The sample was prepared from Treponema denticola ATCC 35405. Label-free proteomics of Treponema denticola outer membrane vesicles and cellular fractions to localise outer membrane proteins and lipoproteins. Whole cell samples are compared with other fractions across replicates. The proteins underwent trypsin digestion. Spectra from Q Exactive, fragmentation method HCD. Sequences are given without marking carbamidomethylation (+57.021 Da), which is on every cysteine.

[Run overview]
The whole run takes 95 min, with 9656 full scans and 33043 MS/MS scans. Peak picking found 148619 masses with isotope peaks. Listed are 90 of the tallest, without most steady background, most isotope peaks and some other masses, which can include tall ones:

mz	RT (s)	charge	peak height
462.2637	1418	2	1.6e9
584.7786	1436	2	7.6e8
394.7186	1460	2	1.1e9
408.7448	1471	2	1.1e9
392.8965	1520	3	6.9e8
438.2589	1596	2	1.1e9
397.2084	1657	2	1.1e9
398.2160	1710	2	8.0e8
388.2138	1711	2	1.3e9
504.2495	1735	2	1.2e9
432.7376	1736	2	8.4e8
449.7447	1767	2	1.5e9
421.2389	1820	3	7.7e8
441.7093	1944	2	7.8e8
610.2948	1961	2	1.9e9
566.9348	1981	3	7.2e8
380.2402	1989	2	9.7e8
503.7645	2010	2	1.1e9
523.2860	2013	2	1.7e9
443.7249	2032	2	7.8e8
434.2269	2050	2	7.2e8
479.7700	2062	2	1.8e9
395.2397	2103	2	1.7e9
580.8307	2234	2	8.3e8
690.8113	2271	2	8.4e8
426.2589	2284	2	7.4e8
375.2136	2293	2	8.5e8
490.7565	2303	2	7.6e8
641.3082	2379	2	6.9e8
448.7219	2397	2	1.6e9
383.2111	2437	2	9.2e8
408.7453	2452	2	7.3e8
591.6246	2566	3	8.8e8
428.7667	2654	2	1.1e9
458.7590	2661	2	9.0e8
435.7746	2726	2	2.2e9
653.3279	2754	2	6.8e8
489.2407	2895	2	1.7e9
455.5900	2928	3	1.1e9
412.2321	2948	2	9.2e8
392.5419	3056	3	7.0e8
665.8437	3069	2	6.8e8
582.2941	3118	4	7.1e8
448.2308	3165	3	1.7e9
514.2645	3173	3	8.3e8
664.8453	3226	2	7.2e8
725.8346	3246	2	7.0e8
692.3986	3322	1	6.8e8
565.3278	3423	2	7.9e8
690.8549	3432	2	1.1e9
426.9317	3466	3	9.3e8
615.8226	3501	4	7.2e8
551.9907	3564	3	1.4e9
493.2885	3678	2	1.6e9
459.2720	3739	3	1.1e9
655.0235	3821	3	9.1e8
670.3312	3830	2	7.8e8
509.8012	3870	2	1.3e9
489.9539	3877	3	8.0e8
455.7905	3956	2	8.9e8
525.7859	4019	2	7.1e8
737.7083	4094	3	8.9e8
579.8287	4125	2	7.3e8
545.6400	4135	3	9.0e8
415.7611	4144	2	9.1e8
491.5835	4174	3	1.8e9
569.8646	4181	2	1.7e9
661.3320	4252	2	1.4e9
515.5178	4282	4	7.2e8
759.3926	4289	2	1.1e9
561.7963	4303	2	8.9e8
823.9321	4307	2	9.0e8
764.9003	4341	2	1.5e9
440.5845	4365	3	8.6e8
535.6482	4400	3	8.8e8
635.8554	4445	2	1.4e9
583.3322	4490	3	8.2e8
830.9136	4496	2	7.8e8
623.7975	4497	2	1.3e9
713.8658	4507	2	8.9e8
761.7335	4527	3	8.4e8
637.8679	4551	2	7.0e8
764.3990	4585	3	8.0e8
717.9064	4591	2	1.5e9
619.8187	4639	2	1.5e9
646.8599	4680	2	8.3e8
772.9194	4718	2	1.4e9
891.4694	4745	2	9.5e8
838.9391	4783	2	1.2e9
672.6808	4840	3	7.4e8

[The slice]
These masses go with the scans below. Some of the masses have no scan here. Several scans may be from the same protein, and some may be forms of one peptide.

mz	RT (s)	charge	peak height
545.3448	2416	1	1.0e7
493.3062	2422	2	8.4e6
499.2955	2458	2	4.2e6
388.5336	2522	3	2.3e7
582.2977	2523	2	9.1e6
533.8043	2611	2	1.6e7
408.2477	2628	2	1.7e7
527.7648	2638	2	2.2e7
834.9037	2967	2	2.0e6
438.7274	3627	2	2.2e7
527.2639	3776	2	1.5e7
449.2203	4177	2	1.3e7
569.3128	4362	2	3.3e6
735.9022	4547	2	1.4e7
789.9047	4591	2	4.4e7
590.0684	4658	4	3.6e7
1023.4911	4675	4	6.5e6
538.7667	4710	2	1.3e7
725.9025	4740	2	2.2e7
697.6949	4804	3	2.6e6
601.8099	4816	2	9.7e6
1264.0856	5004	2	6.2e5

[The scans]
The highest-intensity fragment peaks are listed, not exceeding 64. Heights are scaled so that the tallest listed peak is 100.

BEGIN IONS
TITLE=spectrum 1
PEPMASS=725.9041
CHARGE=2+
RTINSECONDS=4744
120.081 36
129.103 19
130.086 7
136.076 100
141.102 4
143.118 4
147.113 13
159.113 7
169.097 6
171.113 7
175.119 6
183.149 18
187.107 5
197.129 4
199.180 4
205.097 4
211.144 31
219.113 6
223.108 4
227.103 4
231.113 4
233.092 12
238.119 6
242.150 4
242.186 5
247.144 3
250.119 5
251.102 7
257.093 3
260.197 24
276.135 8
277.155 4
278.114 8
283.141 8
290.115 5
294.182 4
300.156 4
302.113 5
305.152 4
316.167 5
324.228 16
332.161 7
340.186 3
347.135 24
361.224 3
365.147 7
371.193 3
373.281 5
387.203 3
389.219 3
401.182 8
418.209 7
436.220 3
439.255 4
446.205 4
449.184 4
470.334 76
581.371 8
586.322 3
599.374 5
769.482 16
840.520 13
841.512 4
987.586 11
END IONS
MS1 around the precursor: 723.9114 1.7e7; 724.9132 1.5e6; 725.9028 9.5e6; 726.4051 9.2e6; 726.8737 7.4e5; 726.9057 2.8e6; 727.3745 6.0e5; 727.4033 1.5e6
Best candidate: GGYSVFAGLEPLLK
P(correct): 99%
Alternative assignments: none close
From: Nicotinate phosphoribosyltransferase (TDE_0174, Q73RB7)
Matched peaks: 136.076: imm. Y, 470.334: y4, 120.081: imm. F, 211.144: int(PL), 347.135: b4-H2O, 260.197: y2, 129.103: y1-H2O, 183.149: int(PL-CO), 324.228: int(PLL), 769.482: y7, 840.520: y8, 147.113: y1, 233.092: int(YS-H2O), 987.586: y9, 581.371: y5-H2O, 278.114: b3, 276.135: int(FAG), 130.086: y1-NH3, 171.113: int(GL), 365.147: b4, 159.113: int(SV-CO), 251.102: int(YS), 219.113: int(FA), 169.097: int(SV-H2O), 599.374: y5, 373.281: y3, 250.119: a3, 187.107: int(SV), 242.186: y2-H2O, 143.118: int(GL-CO), 227.103: int(EP), 242.150: int(AGL), 446.205: b5-H2O, 300.156: int(GLE), 223.108: int(YS-CO), 247.144: int(VF), 389.219: int(FAGL), 340.186: int(LEP), 371.193: int(AGLE)

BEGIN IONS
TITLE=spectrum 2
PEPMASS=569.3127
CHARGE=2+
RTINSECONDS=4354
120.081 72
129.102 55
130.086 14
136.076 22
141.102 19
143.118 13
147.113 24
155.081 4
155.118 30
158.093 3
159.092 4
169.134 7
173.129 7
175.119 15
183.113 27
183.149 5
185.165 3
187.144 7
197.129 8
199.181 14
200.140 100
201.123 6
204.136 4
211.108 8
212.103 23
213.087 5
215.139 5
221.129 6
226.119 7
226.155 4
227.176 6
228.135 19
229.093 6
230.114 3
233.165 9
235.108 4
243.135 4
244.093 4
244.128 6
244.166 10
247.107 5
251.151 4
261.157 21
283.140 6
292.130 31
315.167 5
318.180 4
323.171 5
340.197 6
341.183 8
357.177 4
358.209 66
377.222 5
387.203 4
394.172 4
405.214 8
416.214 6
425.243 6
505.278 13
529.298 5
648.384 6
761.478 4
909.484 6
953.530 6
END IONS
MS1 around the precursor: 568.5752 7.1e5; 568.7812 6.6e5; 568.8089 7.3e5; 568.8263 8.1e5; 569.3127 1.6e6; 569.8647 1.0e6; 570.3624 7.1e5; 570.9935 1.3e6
Best candidate: NISGFLFPNK isolated at M+1
P(correct): 99%
Alternative assignments: none close
From: ATP:guanido phosphotransferase domain protein (TDE_2037, Q73L28)
Matched peaks: 200.140: a2, 120.081: imm. F, 358.209: y3, 129.102: y1-H2O, 292.130: int(SGF), 183.113: int(IS-H2O), 147.113: y1, 212.103: int(PN), 261.157: y2, 228.135: b2, 130.086: y1-NH3, 505.278: y4, 211.108: b2-NH3, 405.214: int(ISGF), 341.183: y3-NH3, 173.129: int(IS-CO), 909.484: y8, 340.197: y3-H2O, 244.128: y2-NH3, 201.123: int(IS), 315.167: b3, 318.180: int(GFL)

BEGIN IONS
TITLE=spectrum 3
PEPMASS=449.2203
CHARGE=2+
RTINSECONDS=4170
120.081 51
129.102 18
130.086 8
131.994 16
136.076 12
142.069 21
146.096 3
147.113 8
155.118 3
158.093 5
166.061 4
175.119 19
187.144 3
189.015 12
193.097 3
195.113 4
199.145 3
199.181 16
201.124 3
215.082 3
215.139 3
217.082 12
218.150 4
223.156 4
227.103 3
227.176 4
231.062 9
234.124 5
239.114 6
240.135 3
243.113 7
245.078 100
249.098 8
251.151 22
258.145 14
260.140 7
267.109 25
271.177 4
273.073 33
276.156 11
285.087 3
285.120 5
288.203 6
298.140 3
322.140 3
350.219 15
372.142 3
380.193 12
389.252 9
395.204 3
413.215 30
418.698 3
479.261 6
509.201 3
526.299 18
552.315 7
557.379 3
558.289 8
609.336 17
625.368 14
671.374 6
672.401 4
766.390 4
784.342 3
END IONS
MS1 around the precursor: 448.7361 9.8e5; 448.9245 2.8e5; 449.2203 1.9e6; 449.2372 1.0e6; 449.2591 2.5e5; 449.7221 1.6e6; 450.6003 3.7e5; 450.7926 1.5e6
Best candidate: unassigned

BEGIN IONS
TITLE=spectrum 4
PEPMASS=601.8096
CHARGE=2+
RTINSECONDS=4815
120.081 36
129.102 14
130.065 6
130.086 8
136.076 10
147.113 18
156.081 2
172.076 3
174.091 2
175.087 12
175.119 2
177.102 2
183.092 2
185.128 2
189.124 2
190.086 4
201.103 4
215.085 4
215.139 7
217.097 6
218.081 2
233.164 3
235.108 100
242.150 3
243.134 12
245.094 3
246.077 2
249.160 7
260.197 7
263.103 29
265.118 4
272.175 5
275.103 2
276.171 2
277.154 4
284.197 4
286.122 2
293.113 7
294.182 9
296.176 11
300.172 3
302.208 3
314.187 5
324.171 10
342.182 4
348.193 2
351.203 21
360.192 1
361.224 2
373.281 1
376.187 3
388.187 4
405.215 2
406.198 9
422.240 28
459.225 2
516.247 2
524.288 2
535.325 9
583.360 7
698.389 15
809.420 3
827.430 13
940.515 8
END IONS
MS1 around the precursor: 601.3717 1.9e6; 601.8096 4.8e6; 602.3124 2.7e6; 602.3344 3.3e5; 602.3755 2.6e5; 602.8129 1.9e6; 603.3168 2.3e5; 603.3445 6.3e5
Best candidate: DFLEYIAGFK
P(correct): 99%
Alternative assignments: none close
From: Nicotinate phosphoribosyltransferase (TDE_0174, Q73RB7)
Matched peaks: 235.108: a2, 120.081: imm. F, 263.103: b2, 422.240: y4, 351.203: y3, 147.113: y1, 698.389: y6, 129.102: y1-H2O, 827.430: y7, 243.134: int(LE), 136.076: imm. Y, 406.198: int(LEY), 294.182: y2, 535.325: y5, 130.086: y1-NH3, 940.515: y8, 293.113: int(EY), 215.139: int(LE-CO), 388.187: int(LEY-H2O), 265.118: int(EY-CO), 277.154: y2-NH3, 809.420: y7-H2O, 242.150: int(IAG), 376.187: b3, 245.094: b2-H2O, 185.128: int(IA), 276.171: y2-H2O, 405.215: y4-NH3, 275.103: int(EY-H2O), 348.193: a3

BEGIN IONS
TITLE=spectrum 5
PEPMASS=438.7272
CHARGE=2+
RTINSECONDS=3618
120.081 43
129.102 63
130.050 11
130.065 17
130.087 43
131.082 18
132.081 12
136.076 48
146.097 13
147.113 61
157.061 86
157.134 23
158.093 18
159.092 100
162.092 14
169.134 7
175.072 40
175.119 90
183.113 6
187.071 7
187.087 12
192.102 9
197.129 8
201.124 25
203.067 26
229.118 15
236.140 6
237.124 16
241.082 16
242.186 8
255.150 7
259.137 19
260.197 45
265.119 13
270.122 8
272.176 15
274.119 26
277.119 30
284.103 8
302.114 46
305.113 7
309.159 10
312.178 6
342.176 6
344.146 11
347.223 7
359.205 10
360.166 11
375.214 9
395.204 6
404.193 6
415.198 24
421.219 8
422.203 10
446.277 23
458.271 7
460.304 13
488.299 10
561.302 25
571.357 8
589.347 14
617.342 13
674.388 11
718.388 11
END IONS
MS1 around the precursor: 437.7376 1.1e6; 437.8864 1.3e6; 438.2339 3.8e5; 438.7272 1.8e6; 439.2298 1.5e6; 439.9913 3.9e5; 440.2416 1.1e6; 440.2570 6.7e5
Best candidate: SDIDWLK
P(correct): 99%
Alternative assignments: none close
From: Nicotinate phosphoribosyltransferase (TDE_0174, Q73RB7)
Matched peaks: 159.092: imm. W, 129.102: y1-H2O, 147.113: y1, 260.197: y2, 130.087: y1-NH3, 175.072: a2, 203.067: b2, 561.302: y4, 415.198: int(IDW), 446.277: y3, 344.146: int(DID), 674.388: y5, 242.186: y2-H2O

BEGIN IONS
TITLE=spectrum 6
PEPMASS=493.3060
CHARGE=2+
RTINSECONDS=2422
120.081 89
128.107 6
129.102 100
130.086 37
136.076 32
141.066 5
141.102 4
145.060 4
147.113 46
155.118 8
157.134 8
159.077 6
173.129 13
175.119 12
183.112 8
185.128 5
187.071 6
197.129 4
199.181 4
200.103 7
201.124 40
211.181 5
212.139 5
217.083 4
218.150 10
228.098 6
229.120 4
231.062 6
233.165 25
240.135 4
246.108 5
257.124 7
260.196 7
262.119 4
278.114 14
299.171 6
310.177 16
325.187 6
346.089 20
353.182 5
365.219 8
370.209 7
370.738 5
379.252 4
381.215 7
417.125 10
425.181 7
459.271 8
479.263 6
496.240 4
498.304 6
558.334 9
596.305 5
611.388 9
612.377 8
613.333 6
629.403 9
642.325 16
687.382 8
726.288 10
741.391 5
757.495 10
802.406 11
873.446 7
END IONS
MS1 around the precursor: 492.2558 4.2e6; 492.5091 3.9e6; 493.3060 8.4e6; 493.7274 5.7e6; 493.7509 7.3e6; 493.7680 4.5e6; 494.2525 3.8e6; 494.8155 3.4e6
Best candidate: DLKQQLIK
P(correct): 98%
Alternative assignments: none close
From: Nicotinate phosphoribosyltransferase (TDE_0174, Q73RB7)
Matched peaks: 129.102: y1-H2O, 147.113: y1, 201.124: a2, 130.086: y1-NH3, 757.495: y6, 629.403: y5, 612.377: y5-NH3, 260.196: y2, 370.209: int(QQL), 498.304: int(LKQQ), 613.333: b5, 596.305: b5-NH3, 370.738: y6-NH3++, 379.252: y6++, 229.120: b2

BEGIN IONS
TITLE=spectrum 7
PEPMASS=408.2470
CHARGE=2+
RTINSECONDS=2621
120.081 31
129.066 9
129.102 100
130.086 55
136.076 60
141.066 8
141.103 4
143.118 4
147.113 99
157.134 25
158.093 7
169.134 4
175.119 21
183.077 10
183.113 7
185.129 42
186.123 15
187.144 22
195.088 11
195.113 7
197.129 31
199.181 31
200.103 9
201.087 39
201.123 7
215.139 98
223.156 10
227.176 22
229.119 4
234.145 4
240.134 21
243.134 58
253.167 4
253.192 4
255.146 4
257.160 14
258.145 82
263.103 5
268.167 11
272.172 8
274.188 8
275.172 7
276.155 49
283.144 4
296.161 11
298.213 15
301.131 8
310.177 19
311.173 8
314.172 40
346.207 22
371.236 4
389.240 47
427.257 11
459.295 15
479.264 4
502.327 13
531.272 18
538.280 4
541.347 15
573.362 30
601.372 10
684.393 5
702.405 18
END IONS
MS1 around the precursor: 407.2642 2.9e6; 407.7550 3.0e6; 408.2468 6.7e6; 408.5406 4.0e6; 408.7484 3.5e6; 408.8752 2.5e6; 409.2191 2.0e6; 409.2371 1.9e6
Best candidate: IEALLEK
P(correct): 99%
Alternative assignments: none close
From: Nicotinate phosphoribosyltransferase (TDE_0174, Q73RB7)
Matched peaks: 129.102: y1-H2O, 147.113: y1, 215.139: a2, 258.145: y2-H2O, 243.134: b2, 130.086: y1-NH3, 276.155: y2, 389.240: y3, 185.129: int(AL), 314.172: b3, 201.087: int(EA), 199.181: int(LL-CO), 573.362: y5, 157.134: int(AL-CO), 227.176: int(LL), 702.405: y6, 298.213: int(ALL), 502.327: y4, 296.161: b3-H2O, 427.257: b4, 183.077: int(EA-H2O), 684.393: y6-H2O

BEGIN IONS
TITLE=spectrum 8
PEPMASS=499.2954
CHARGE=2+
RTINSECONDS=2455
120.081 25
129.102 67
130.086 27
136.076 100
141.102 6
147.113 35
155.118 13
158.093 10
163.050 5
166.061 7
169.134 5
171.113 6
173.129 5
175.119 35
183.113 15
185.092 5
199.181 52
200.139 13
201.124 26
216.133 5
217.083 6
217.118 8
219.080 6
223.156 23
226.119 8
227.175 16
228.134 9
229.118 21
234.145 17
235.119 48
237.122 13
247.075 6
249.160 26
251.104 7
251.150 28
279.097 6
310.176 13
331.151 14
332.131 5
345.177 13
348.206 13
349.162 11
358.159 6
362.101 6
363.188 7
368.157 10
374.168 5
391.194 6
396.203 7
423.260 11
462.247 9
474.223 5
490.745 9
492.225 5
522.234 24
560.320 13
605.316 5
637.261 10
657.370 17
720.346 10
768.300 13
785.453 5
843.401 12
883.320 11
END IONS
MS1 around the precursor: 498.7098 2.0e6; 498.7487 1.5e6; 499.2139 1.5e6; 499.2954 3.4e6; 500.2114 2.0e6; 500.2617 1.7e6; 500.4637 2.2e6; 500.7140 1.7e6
Best candidate: LLNPHIYK
P(correct): 99%
Alternative assignments: none close
From: Nicotinate phosphoribosyltransferase (TDE_0174, Q73RB7)
Matched peaks: 136.076: imm. Y, 129.102: y1-H2O, 199.181: a2, 147.113: y1, 130.086: y1-NH3, 657.370: y5, 227.175: b2, 310.176: y2, 560.320: y4, 348.206: int(PHI), 349.162: int(NPH), 423.260: y3, 462.247: int(LNPH)
Apparently also in the isolation window: IDMDMSER (2+), giving 175.119: y1, 229.118: b2, 391.194: y3, 522.234: y4, 637.261: y5, 768.300: y6

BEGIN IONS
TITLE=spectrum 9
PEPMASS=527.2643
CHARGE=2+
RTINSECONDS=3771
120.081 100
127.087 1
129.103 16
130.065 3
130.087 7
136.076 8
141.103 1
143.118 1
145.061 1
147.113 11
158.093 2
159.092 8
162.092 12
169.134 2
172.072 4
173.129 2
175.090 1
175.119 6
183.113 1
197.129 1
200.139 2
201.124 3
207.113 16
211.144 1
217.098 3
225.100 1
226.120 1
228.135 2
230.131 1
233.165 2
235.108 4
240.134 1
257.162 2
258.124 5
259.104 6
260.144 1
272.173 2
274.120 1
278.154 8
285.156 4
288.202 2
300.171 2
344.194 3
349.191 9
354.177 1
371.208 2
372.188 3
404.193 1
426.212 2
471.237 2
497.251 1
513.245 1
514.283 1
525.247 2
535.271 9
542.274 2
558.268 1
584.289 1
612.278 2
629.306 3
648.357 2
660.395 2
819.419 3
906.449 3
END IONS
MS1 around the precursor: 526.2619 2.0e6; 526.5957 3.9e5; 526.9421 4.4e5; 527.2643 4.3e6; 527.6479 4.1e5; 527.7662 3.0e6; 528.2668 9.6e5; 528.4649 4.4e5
Best candidate: FSGNIWAMK
P(correct): 99%
Alternative assignments: none close
From: Nicotinate phosphoribosyltransferase (TDE_0174, Q73RB7)
Matched peaks: 120.081: imm. F, 129.103: y1-H2O, 207.113: a2, 147.113: y1, 535.271: y4, 349.191: y3, 159.092: imm. W, 278.154: y2, 130.087: y1-NH3, 259.104: int(SGN), 258.124: int(WA), 285.156: int(GNI), 172.072: int(GN), 235.108: b2, 906.449: y8, 819.419: y7, 372.188: int(SGNI), 217.098: b2-H2O, 648.357: y5, 200.139: int(NI-CO), 300.171: int(IW), 228.135: int(NI), 471.237: int(GNIW), 371.208: int(IWA), 230.131: int(WA-CO), 260.144: y2-H2O, 274.120: b3-H2O, 145.061: int(SG)

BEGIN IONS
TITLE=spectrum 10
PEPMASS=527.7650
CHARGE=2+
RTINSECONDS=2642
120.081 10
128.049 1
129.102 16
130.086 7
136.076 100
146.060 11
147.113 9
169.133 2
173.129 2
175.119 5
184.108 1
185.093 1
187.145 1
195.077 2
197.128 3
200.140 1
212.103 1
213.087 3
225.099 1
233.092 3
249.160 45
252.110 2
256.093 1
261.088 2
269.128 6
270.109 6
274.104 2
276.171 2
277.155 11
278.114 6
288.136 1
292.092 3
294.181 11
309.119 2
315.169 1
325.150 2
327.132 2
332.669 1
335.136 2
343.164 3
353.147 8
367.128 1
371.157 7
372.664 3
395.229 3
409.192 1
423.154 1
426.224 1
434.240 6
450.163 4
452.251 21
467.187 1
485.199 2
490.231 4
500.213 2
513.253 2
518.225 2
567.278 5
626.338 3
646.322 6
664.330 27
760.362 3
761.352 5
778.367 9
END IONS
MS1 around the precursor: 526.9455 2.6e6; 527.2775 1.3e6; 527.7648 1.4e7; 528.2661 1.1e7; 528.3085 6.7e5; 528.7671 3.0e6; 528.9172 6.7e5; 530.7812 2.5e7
Best candidate: LYNPDGTFK
P(correct): 99%
Alternative assignments: none close
From: Nicotinate phosphoribosyltransferase (TDE_0174, Q73RB7)
Matched peaks: 136.076: imm. Y, 249.160: a2, 664.330: y6, 452.251: y4, 129.102: y1-H2O, 294.181: y2, 277.155: b2, 120.081: imm. F, 147.113: y1, 778.367: y7, 130.086: y1-NH3, 371.157: int(PDGT), 270.109: int(PDG), 434.240: y4-H2O, 278.114: int(YN), 646.322: y6-H2O, 567.278: y5, 761.352: b7, 213.087: int(PD), 395.229: y3, 760.362: y7-H2O, 274.104: int(DGT), 518.225: int(PDGTF), 327.132: int(NPD), 276.171: y2-H2O, 212.103: int(NP), 332.669: y6++, 256.093: int(DGT-H2O), 184.108: int(NP-CO), 185.093: int(PD-CO)

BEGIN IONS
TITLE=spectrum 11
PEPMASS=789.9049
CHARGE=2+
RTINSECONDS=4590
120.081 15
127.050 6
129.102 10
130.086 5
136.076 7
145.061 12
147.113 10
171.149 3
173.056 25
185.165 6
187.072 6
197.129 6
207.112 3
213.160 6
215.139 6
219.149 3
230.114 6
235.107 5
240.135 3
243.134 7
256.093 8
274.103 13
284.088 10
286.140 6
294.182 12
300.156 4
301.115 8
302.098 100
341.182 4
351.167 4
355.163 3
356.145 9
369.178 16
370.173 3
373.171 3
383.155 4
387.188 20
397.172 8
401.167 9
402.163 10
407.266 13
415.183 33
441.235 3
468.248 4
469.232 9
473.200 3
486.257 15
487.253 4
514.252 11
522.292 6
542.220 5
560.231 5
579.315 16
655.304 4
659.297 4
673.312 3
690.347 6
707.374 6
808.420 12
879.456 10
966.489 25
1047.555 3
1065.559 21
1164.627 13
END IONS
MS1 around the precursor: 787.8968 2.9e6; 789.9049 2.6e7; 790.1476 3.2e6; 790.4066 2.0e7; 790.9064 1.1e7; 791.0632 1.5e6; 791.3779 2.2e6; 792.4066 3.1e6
Best candidate: no peptide assigned

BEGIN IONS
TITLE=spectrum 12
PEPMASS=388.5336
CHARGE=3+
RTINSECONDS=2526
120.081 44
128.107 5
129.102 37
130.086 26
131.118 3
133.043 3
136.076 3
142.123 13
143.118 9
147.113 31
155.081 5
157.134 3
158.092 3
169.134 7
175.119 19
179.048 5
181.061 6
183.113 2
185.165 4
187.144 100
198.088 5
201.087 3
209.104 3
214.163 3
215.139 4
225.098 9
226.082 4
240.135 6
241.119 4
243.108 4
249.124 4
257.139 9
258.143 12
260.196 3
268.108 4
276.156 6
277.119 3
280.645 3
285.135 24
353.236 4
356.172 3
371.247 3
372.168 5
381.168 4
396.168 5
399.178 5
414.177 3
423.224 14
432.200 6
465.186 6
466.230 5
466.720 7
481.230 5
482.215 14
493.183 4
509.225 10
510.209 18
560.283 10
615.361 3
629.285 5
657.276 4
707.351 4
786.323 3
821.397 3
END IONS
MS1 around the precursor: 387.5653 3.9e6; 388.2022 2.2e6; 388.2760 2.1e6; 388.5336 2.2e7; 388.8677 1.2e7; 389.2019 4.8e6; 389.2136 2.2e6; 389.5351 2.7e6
Best candidate: TIQNFHFEK
P(correct): 99%
Alternative assignments: none close
From: Nicotinate phosphoribosyltransferase (TDE_0174, Q73RB7)
Matched peaks: 187.144: a2, 120.081: imm. F, 129.102: y1-H2O, 147.113: y1, 130.086: y1-NH3, 285.135: int(FH), 423.224: y3, 258.143: y2-H2O, 560.283: y4, 257.139: int(FH-CO), 466.720: y7-NH3++, 276.156: y2, 432.200: int(FHF), 399.178: int(NFH), 396.168: int(HFE-H2O), 466.230: y7-H2O++, 215.139: b2, 249.124: int(FE-CO), 707.351: y5, 243.108: int(QN), 277.119: int(FE), 280.645: y4++, 821.397: y6, 414.177: int(HFE)

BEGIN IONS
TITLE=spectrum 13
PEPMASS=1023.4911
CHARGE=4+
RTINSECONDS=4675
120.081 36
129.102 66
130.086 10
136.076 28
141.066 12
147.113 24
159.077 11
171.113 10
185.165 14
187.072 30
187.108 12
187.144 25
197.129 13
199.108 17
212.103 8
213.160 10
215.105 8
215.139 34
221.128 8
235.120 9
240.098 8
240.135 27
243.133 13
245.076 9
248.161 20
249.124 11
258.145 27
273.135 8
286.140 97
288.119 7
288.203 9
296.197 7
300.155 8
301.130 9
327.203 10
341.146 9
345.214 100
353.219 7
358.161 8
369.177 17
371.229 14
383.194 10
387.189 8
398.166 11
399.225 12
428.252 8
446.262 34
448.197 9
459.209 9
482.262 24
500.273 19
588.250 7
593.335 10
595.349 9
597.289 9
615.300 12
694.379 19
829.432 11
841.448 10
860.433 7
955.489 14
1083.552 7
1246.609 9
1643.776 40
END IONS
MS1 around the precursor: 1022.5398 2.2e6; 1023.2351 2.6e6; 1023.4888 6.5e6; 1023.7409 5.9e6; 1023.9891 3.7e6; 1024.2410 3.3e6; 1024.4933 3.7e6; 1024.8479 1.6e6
Best candidate: ADVLTLEDEKIEEGVEQTFYHPANDYQNFTFTPTK isolated at M+1
P(correct): 90%
Alternative assignments: none close
From: Nicotinate phosphoribosyltransferase (TDE_0174, Q73RB7)
Matched peaks: 345.214: y3, 286.140: b3, 129.102: y1-H2O, 1643.776: y14, 120.081: imm. F, 215.139: int(LT), 446.262: y4, 187.072: b2, 136.076: imm. Y, 258.145: a3, 187.144: int(LT-CO), 482.262: b5-H2O, 147.113: y1, 248.161: y2, 500.273: b5, 694.379: y6, 199.108: int(TP), 955.489: y8, 371.229: a4, 185.165: int(VL-CO), 197.129: int(LT-H2O), 243.133: int(LE), 615.300: y10-NH3++, 399.225: b4, 187.108: int(DV-CO), 249.124: int(TF), 159.077: a2, 398.166: int(PAND), 171.113: int(TP-CO), 841.448: y7, 213.160: int(VL), 327.203: y3-H2O, 593.335: y5, 130.086: y1-NH3, 235.120: int(HP), 595.349: b6-H2O, 1246.609: y10, 301.130: int(YH), 459.209: int(TLED), 448.197: int(FYH), 245.076: int(ED), 221.128: int(TF-CO), 300.155: int(TPT), 428.252: y4-H2O, 358.161: int(LED), 215.105: int(DV), 273.135: int(YH-CO), 1083.552: y9

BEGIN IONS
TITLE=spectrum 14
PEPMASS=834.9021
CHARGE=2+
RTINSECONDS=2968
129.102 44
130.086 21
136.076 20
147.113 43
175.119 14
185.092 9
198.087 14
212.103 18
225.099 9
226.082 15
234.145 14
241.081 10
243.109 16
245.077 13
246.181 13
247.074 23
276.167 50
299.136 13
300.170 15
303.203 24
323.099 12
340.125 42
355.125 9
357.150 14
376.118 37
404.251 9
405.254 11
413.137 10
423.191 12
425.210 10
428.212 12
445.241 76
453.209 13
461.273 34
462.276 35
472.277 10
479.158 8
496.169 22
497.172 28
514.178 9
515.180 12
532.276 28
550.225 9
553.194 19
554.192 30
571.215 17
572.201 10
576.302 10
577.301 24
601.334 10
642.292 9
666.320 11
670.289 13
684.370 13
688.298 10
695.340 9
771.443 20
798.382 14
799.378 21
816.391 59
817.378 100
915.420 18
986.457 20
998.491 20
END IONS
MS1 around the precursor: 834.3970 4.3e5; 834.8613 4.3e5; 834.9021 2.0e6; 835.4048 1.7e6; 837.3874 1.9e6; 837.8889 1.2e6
Best candidate: QNNLNVAGYYSPNSK
P(correct): 99%
Alternative assignments: none close
From: ATP:guanido phosphotransferase domain protein (TDE_2037, Q73L28)
Matched peaks: 445.241: y4, 129.102: y1-H2O, 147.113: y1, 340.125: b3-NH3, 532.276: y5, 130.086: y1-NH3, 136.076: imm. Y, 986.457: y9, 915.420: y8, 243.109: b2, 226.082: b2-NH3, 357.150: b3, 234.145: y2, 453.209: b4-NH3, 299.136: int(SPN), 428.212: y4-NH3, 666.320: b6-NH3, 695.340: y6, 225.099: b2-H2O

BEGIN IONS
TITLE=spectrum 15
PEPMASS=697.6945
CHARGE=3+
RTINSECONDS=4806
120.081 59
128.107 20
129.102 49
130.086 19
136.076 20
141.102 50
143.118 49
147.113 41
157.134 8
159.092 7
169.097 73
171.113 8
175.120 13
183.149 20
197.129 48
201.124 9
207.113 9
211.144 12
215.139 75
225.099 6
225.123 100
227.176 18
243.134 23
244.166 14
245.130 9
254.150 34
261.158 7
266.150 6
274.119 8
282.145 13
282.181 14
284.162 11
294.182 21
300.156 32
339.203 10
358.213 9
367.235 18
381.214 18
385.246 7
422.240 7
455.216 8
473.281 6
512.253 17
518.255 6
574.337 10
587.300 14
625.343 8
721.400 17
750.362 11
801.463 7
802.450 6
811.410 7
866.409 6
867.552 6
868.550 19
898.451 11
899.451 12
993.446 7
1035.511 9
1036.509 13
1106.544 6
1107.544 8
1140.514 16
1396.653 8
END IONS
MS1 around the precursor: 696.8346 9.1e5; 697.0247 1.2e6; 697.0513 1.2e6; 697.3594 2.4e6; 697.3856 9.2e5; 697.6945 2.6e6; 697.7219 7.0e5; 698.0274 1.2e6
Best candidate: ELGIPALGTMAHSWIMSFK isolated at M+2
P(correct): 99%
Alternative assignments: none close
From: Nicotinate phosphoribosyltransferase (TDE_0174, Q73RB7)
Matched peaks: 225.123: b2-H2O, 215.139: a2, 169.097: int(PA), 120.081: imm. F, 141.102: int(PA-CO), 143.118: int(LG-CO), 129.102: y1-H2O, 147.113: y1, 300.156: b3, 243.134: b2, 294.182: y2, 183.149: int(IP-CO), 130.086: y1-NH3, 381.214: y3, 512.253: y4, 282.181: int(IPA), 282.145: b3-H2O, 1036.509: y8 isotope, 899.451: y7 isotope, 211.144: int(IP), 898.451: y7, 339.203: int(GIPA), 245.130: int(IM), 1035.511: y8, 1107.544: y9 isotope, 274.119: int(SW), 625.343: y5, 171.113: int(LG), 159.092: imm. W, 811.410: y6, 225.099: int(HS), 1106.544: y9, 518.255: y8++

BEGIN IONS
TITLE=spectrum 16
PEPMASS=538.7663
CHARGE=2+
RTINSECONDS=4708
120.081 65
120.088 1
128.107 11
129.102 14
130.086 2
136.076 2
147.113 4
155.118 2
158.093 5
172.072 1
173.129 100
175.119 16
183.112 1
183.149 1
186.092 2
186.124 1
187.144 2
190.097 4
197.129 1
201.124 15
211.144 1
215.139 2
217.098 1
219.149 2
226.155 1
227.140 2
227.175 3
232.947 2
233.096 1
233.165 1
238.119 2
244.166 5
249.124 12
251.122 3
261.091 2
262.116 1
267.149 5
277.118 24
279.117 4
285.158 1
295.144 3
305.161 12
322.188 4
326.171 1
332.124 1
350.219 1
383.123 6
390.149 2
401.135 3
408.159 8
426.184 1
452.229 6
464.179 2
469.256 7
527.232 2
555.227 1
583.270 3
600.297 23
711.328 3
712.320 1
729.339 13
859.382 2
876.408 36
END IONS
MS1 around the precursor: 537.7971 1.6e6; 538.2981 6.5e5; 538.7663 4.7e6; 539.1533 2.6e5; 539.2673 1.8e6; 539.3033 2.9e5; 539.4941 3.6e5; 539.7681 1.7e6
Best candidate: TVFEMFFR
P(correct): 99%
Alternative assignments: none close
From: Nicotinate phosphoribosyltransferase (TDE_0174, Q73RB7)
Matched peaks: 173.129: a2, 120.081: imm. F, 876.408: y6, 277.118: int(FE), 600.297: y4, 175.119: y1, 201.124: b2, 729.339: y5, 249.124: int(FE-CO), 305.161: y2-NH3, 408.159: int(FEM), 469.256: y3, 452.229: y3-NH3, 267.149: int(FF-CO), 158.093: y1-NH3, 279.117: int(MF), 322.188: y2, 251.122: int(MF-CO), 295.144: int(FF), 711.328: y5-H2O, 583.270: y4-NH3, 261.091: int(EM), 390.149: int(FEM-H2O), 859.382: y6-NH3, 712.320: y5-NH3, 555.227: int(FEMF), 233.096: int(EM-CO), 426.184: int(MFF), 183.112: b2-H2O

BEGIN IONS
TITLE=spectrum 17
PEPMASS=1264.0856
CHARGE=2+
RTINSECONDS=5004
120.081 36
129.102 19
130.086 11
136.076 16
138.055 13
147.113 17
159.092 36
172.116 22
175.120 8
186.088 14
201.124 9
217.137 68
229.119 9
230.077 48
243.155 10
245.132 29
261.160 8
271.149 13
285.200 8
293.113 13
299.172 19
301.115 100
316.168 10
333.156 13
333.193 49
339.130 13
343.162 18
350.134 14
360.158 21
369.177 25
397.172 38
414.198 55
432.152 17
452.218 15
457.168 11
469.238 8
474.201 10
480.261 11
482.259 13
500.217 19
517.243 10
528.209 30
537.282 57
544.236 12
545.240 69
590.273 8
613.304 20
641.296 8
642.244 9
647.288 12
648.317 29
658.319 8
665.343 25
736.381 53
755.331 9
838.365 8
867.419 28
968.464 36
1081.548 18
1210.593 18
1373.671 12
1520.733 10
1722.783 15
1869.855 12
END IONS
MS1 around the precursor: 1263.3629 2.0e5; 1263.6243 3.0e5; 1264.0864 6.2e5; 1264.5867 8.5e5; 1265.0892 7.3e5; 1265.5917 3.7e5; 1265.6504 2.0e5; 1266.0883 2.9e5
Best candidate: MIDNALFSDFYELTMAQGFWK
P(correct): 99%
Alternative assignments: none close
From: Nicotinate phosphoribosyltransferase (TDE_0174, Q73RB7)
Matched peaks: 301.115: int(DNA), 545.240: b5, 217.137: a2, 537.282: y4, 414.198: int(IDNA), 736.381: y6, 333.193: y2, 230.077: int(DN), 159.092: imm. W, 120.081: imm. F, 968.464: y8, 528.209: b5-NH3, 245.132: b2, 648.317: y5-NH3, 867.419: y7, 665.343: y5, 360.158: b3, 129.102: y1-H2O, 299.172: int(NAL), 343.162: int(IDN), 1210.593: y10, 1081.548: y9, 147.113: y1, 136.076: imm. Y, 1722.783: y14, 350.134: int(FSD), 186.088: int(NA), 333.156: int(QGF), 293.113: int(YE), 1373.671: y11, 1869.855: y15, 480.261: y3, 130.086: y1-NH3, 474.201: b4, 316.168: y2-NH3, 517.243: a5, 1520.733: y12, 229.119: int(ID), 201.124: int(ID-CO), 261.160: int(LF), 641.296: b6-NH3, 658.319: b6

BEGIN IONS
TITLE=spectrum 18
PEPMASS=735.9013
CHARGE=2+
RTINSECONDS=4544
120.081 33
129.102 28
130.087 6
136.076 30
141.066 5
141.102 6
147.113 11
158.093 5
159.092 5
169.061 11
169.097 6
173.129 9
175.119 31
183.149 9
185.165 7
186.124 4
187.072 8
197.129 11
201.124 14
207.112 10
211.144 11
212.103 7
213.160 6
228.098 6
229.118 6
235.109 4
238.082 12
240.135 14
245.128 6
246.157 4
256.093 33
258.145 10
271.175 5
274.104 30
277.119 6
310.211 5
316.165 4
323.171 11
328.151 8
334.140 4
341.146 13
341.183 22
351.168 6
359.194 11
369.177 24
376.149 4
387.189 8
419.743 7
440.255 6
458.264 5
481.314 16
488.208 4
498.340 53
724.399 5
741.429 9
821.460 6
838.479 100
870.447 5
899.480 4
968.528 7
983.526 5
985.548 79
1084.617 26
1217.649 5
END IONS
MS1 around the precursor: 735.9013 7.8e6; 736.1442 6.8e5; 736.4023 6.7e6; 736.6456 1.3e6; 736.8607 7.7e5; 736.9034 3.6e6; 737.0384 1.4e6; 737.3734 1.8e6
Best candidate: EGSLVFPNEPLIR
P(correct): 99%
Alternative assignments: none close
From: Nicotinate phosphoribosyltransferase (TDE_0174, Q73RB7)
Matched peaks: 838.479: y7, 985.548: y8, 498.340: y4, 256.093: b3-H2O, 120.081: imm. F, 175.119: y1, 274.104: b3, 1084.617: y9, 369.177: b4-H2O, 481.314: y4-NH3, 201.124: int(SL), 240.135: int(GSL-H2O), 341.146: int(PNE), 211.144: int(PL), 359.194: a4, 169.061: b2-H2O, 258.145: int(GSL), 173.129: int(SL-CO), 183.149: int(PL-CO), 741.429: y6, 387.189: b4, 187.072: b2, 419.743: y7++, 968.528: y8-NH3, 212.103: int(PN), 185.165: int(LV-CO), 821.460: y7-NH3, 245.128: int(FP), 213.160: int(LV), 724.399: y6-NH3, 158.093: y1-NH3, 271.175: y2-NH3

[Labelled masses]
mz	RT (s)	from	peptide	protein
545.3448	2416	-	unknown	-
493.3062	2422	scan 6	DLKQQLIK	Nicotinate phosphoribosyltransferase (Q73RB7)
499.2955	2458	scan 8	LLNPHIYK	Nicotinate phosphoribosyltransferase (Q73RB7)
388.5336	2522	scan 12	TIQNFHFEK	Nicotinate phosphoribosyltransferase (Q73RB7)
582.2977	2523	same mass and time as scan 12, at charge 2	TIQNFHFEK	Nicotinate phosphoribosyltransferase (Q73RB7)
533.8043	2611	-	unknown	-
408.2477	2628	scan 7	IEALLEK	Nicotinate phosphoribosyltransferase (Q73RB7)
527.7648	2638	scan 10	LYNPDGTFK	Nicotinate phosphoribosyltransferase (Q73RB7)
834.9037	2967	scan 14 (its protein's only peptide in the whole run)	QNNLNVAGYYSPNSK	ATP:guanido phosphotransferase domain protein (Q73L28) (rests on one peptide)
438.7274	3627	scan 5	SDIDWLK	Nicotinate phosphoribosyltransferase (Q73RB7)
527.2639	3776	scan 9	FSGNIWAMK	Nicotinate phosphoribosyltransferase (Q73RB7)
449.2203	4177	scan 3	unknown	-
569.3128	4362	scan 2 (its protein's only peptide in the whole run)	NISGFLFPNK isolated at M+1	ATP:guanido phosphotransferase domain protein (Q73L28) (rests on one peptide)
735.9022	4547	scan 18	EGSLVFPNEPLIR	Nicotinate phosphoribosyltransferase (Q73RB7)
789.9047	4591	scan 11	unknown	-
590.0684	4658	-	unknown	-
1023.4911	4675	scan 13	ADVLTLEDEKIEEGVEQTFYHPANDYQNFTFTPTK isolated at M+1	Nicotinate phosphoribosyltransferase (Q73RB7)
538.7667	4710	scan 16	TVFEMFFR	Nicotinate phosphoribosyltransferase (Q73RB7)
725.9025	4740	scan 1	GGYSVFAGLEPLLK	Nicotinate phosphoribosyltransferase (Q73RB7)
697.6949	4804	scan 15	ELGIPALGTMAHSWIMSFK isolated at M+2	Nicotinate phosphoribosyltransferase (Q73RB7)
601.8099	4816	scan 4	DFLEYIAGFK	Nicotinate phosphoribosyltransferase (Q73RB7)
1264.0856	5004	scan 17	MIDNALFSDFYELTMAQGFWK	Nicotinate phosphoribosyltransferase (Q73RB7)

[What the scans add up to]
- Scans 1, 4, 5, 6, 7, 8, 9, 10, 12, 13, 15, 16, 17 and 18: 14 peptides of Nicotinate phosphoribosyltransferase (TDE_0174, Q73RB7). These scans cover residues 1-21, 28-35, 41-70, 78-109, 187-205, 363-413, 448-455 and 464-471 of its 478 residues.
- Scans 2 and 14: 2 peptides of ATP:guanido phosphotransferase domain protein (TDE_2037, Q73L28). These scans cover residues 29-38 and 193-207 of its 357 residues.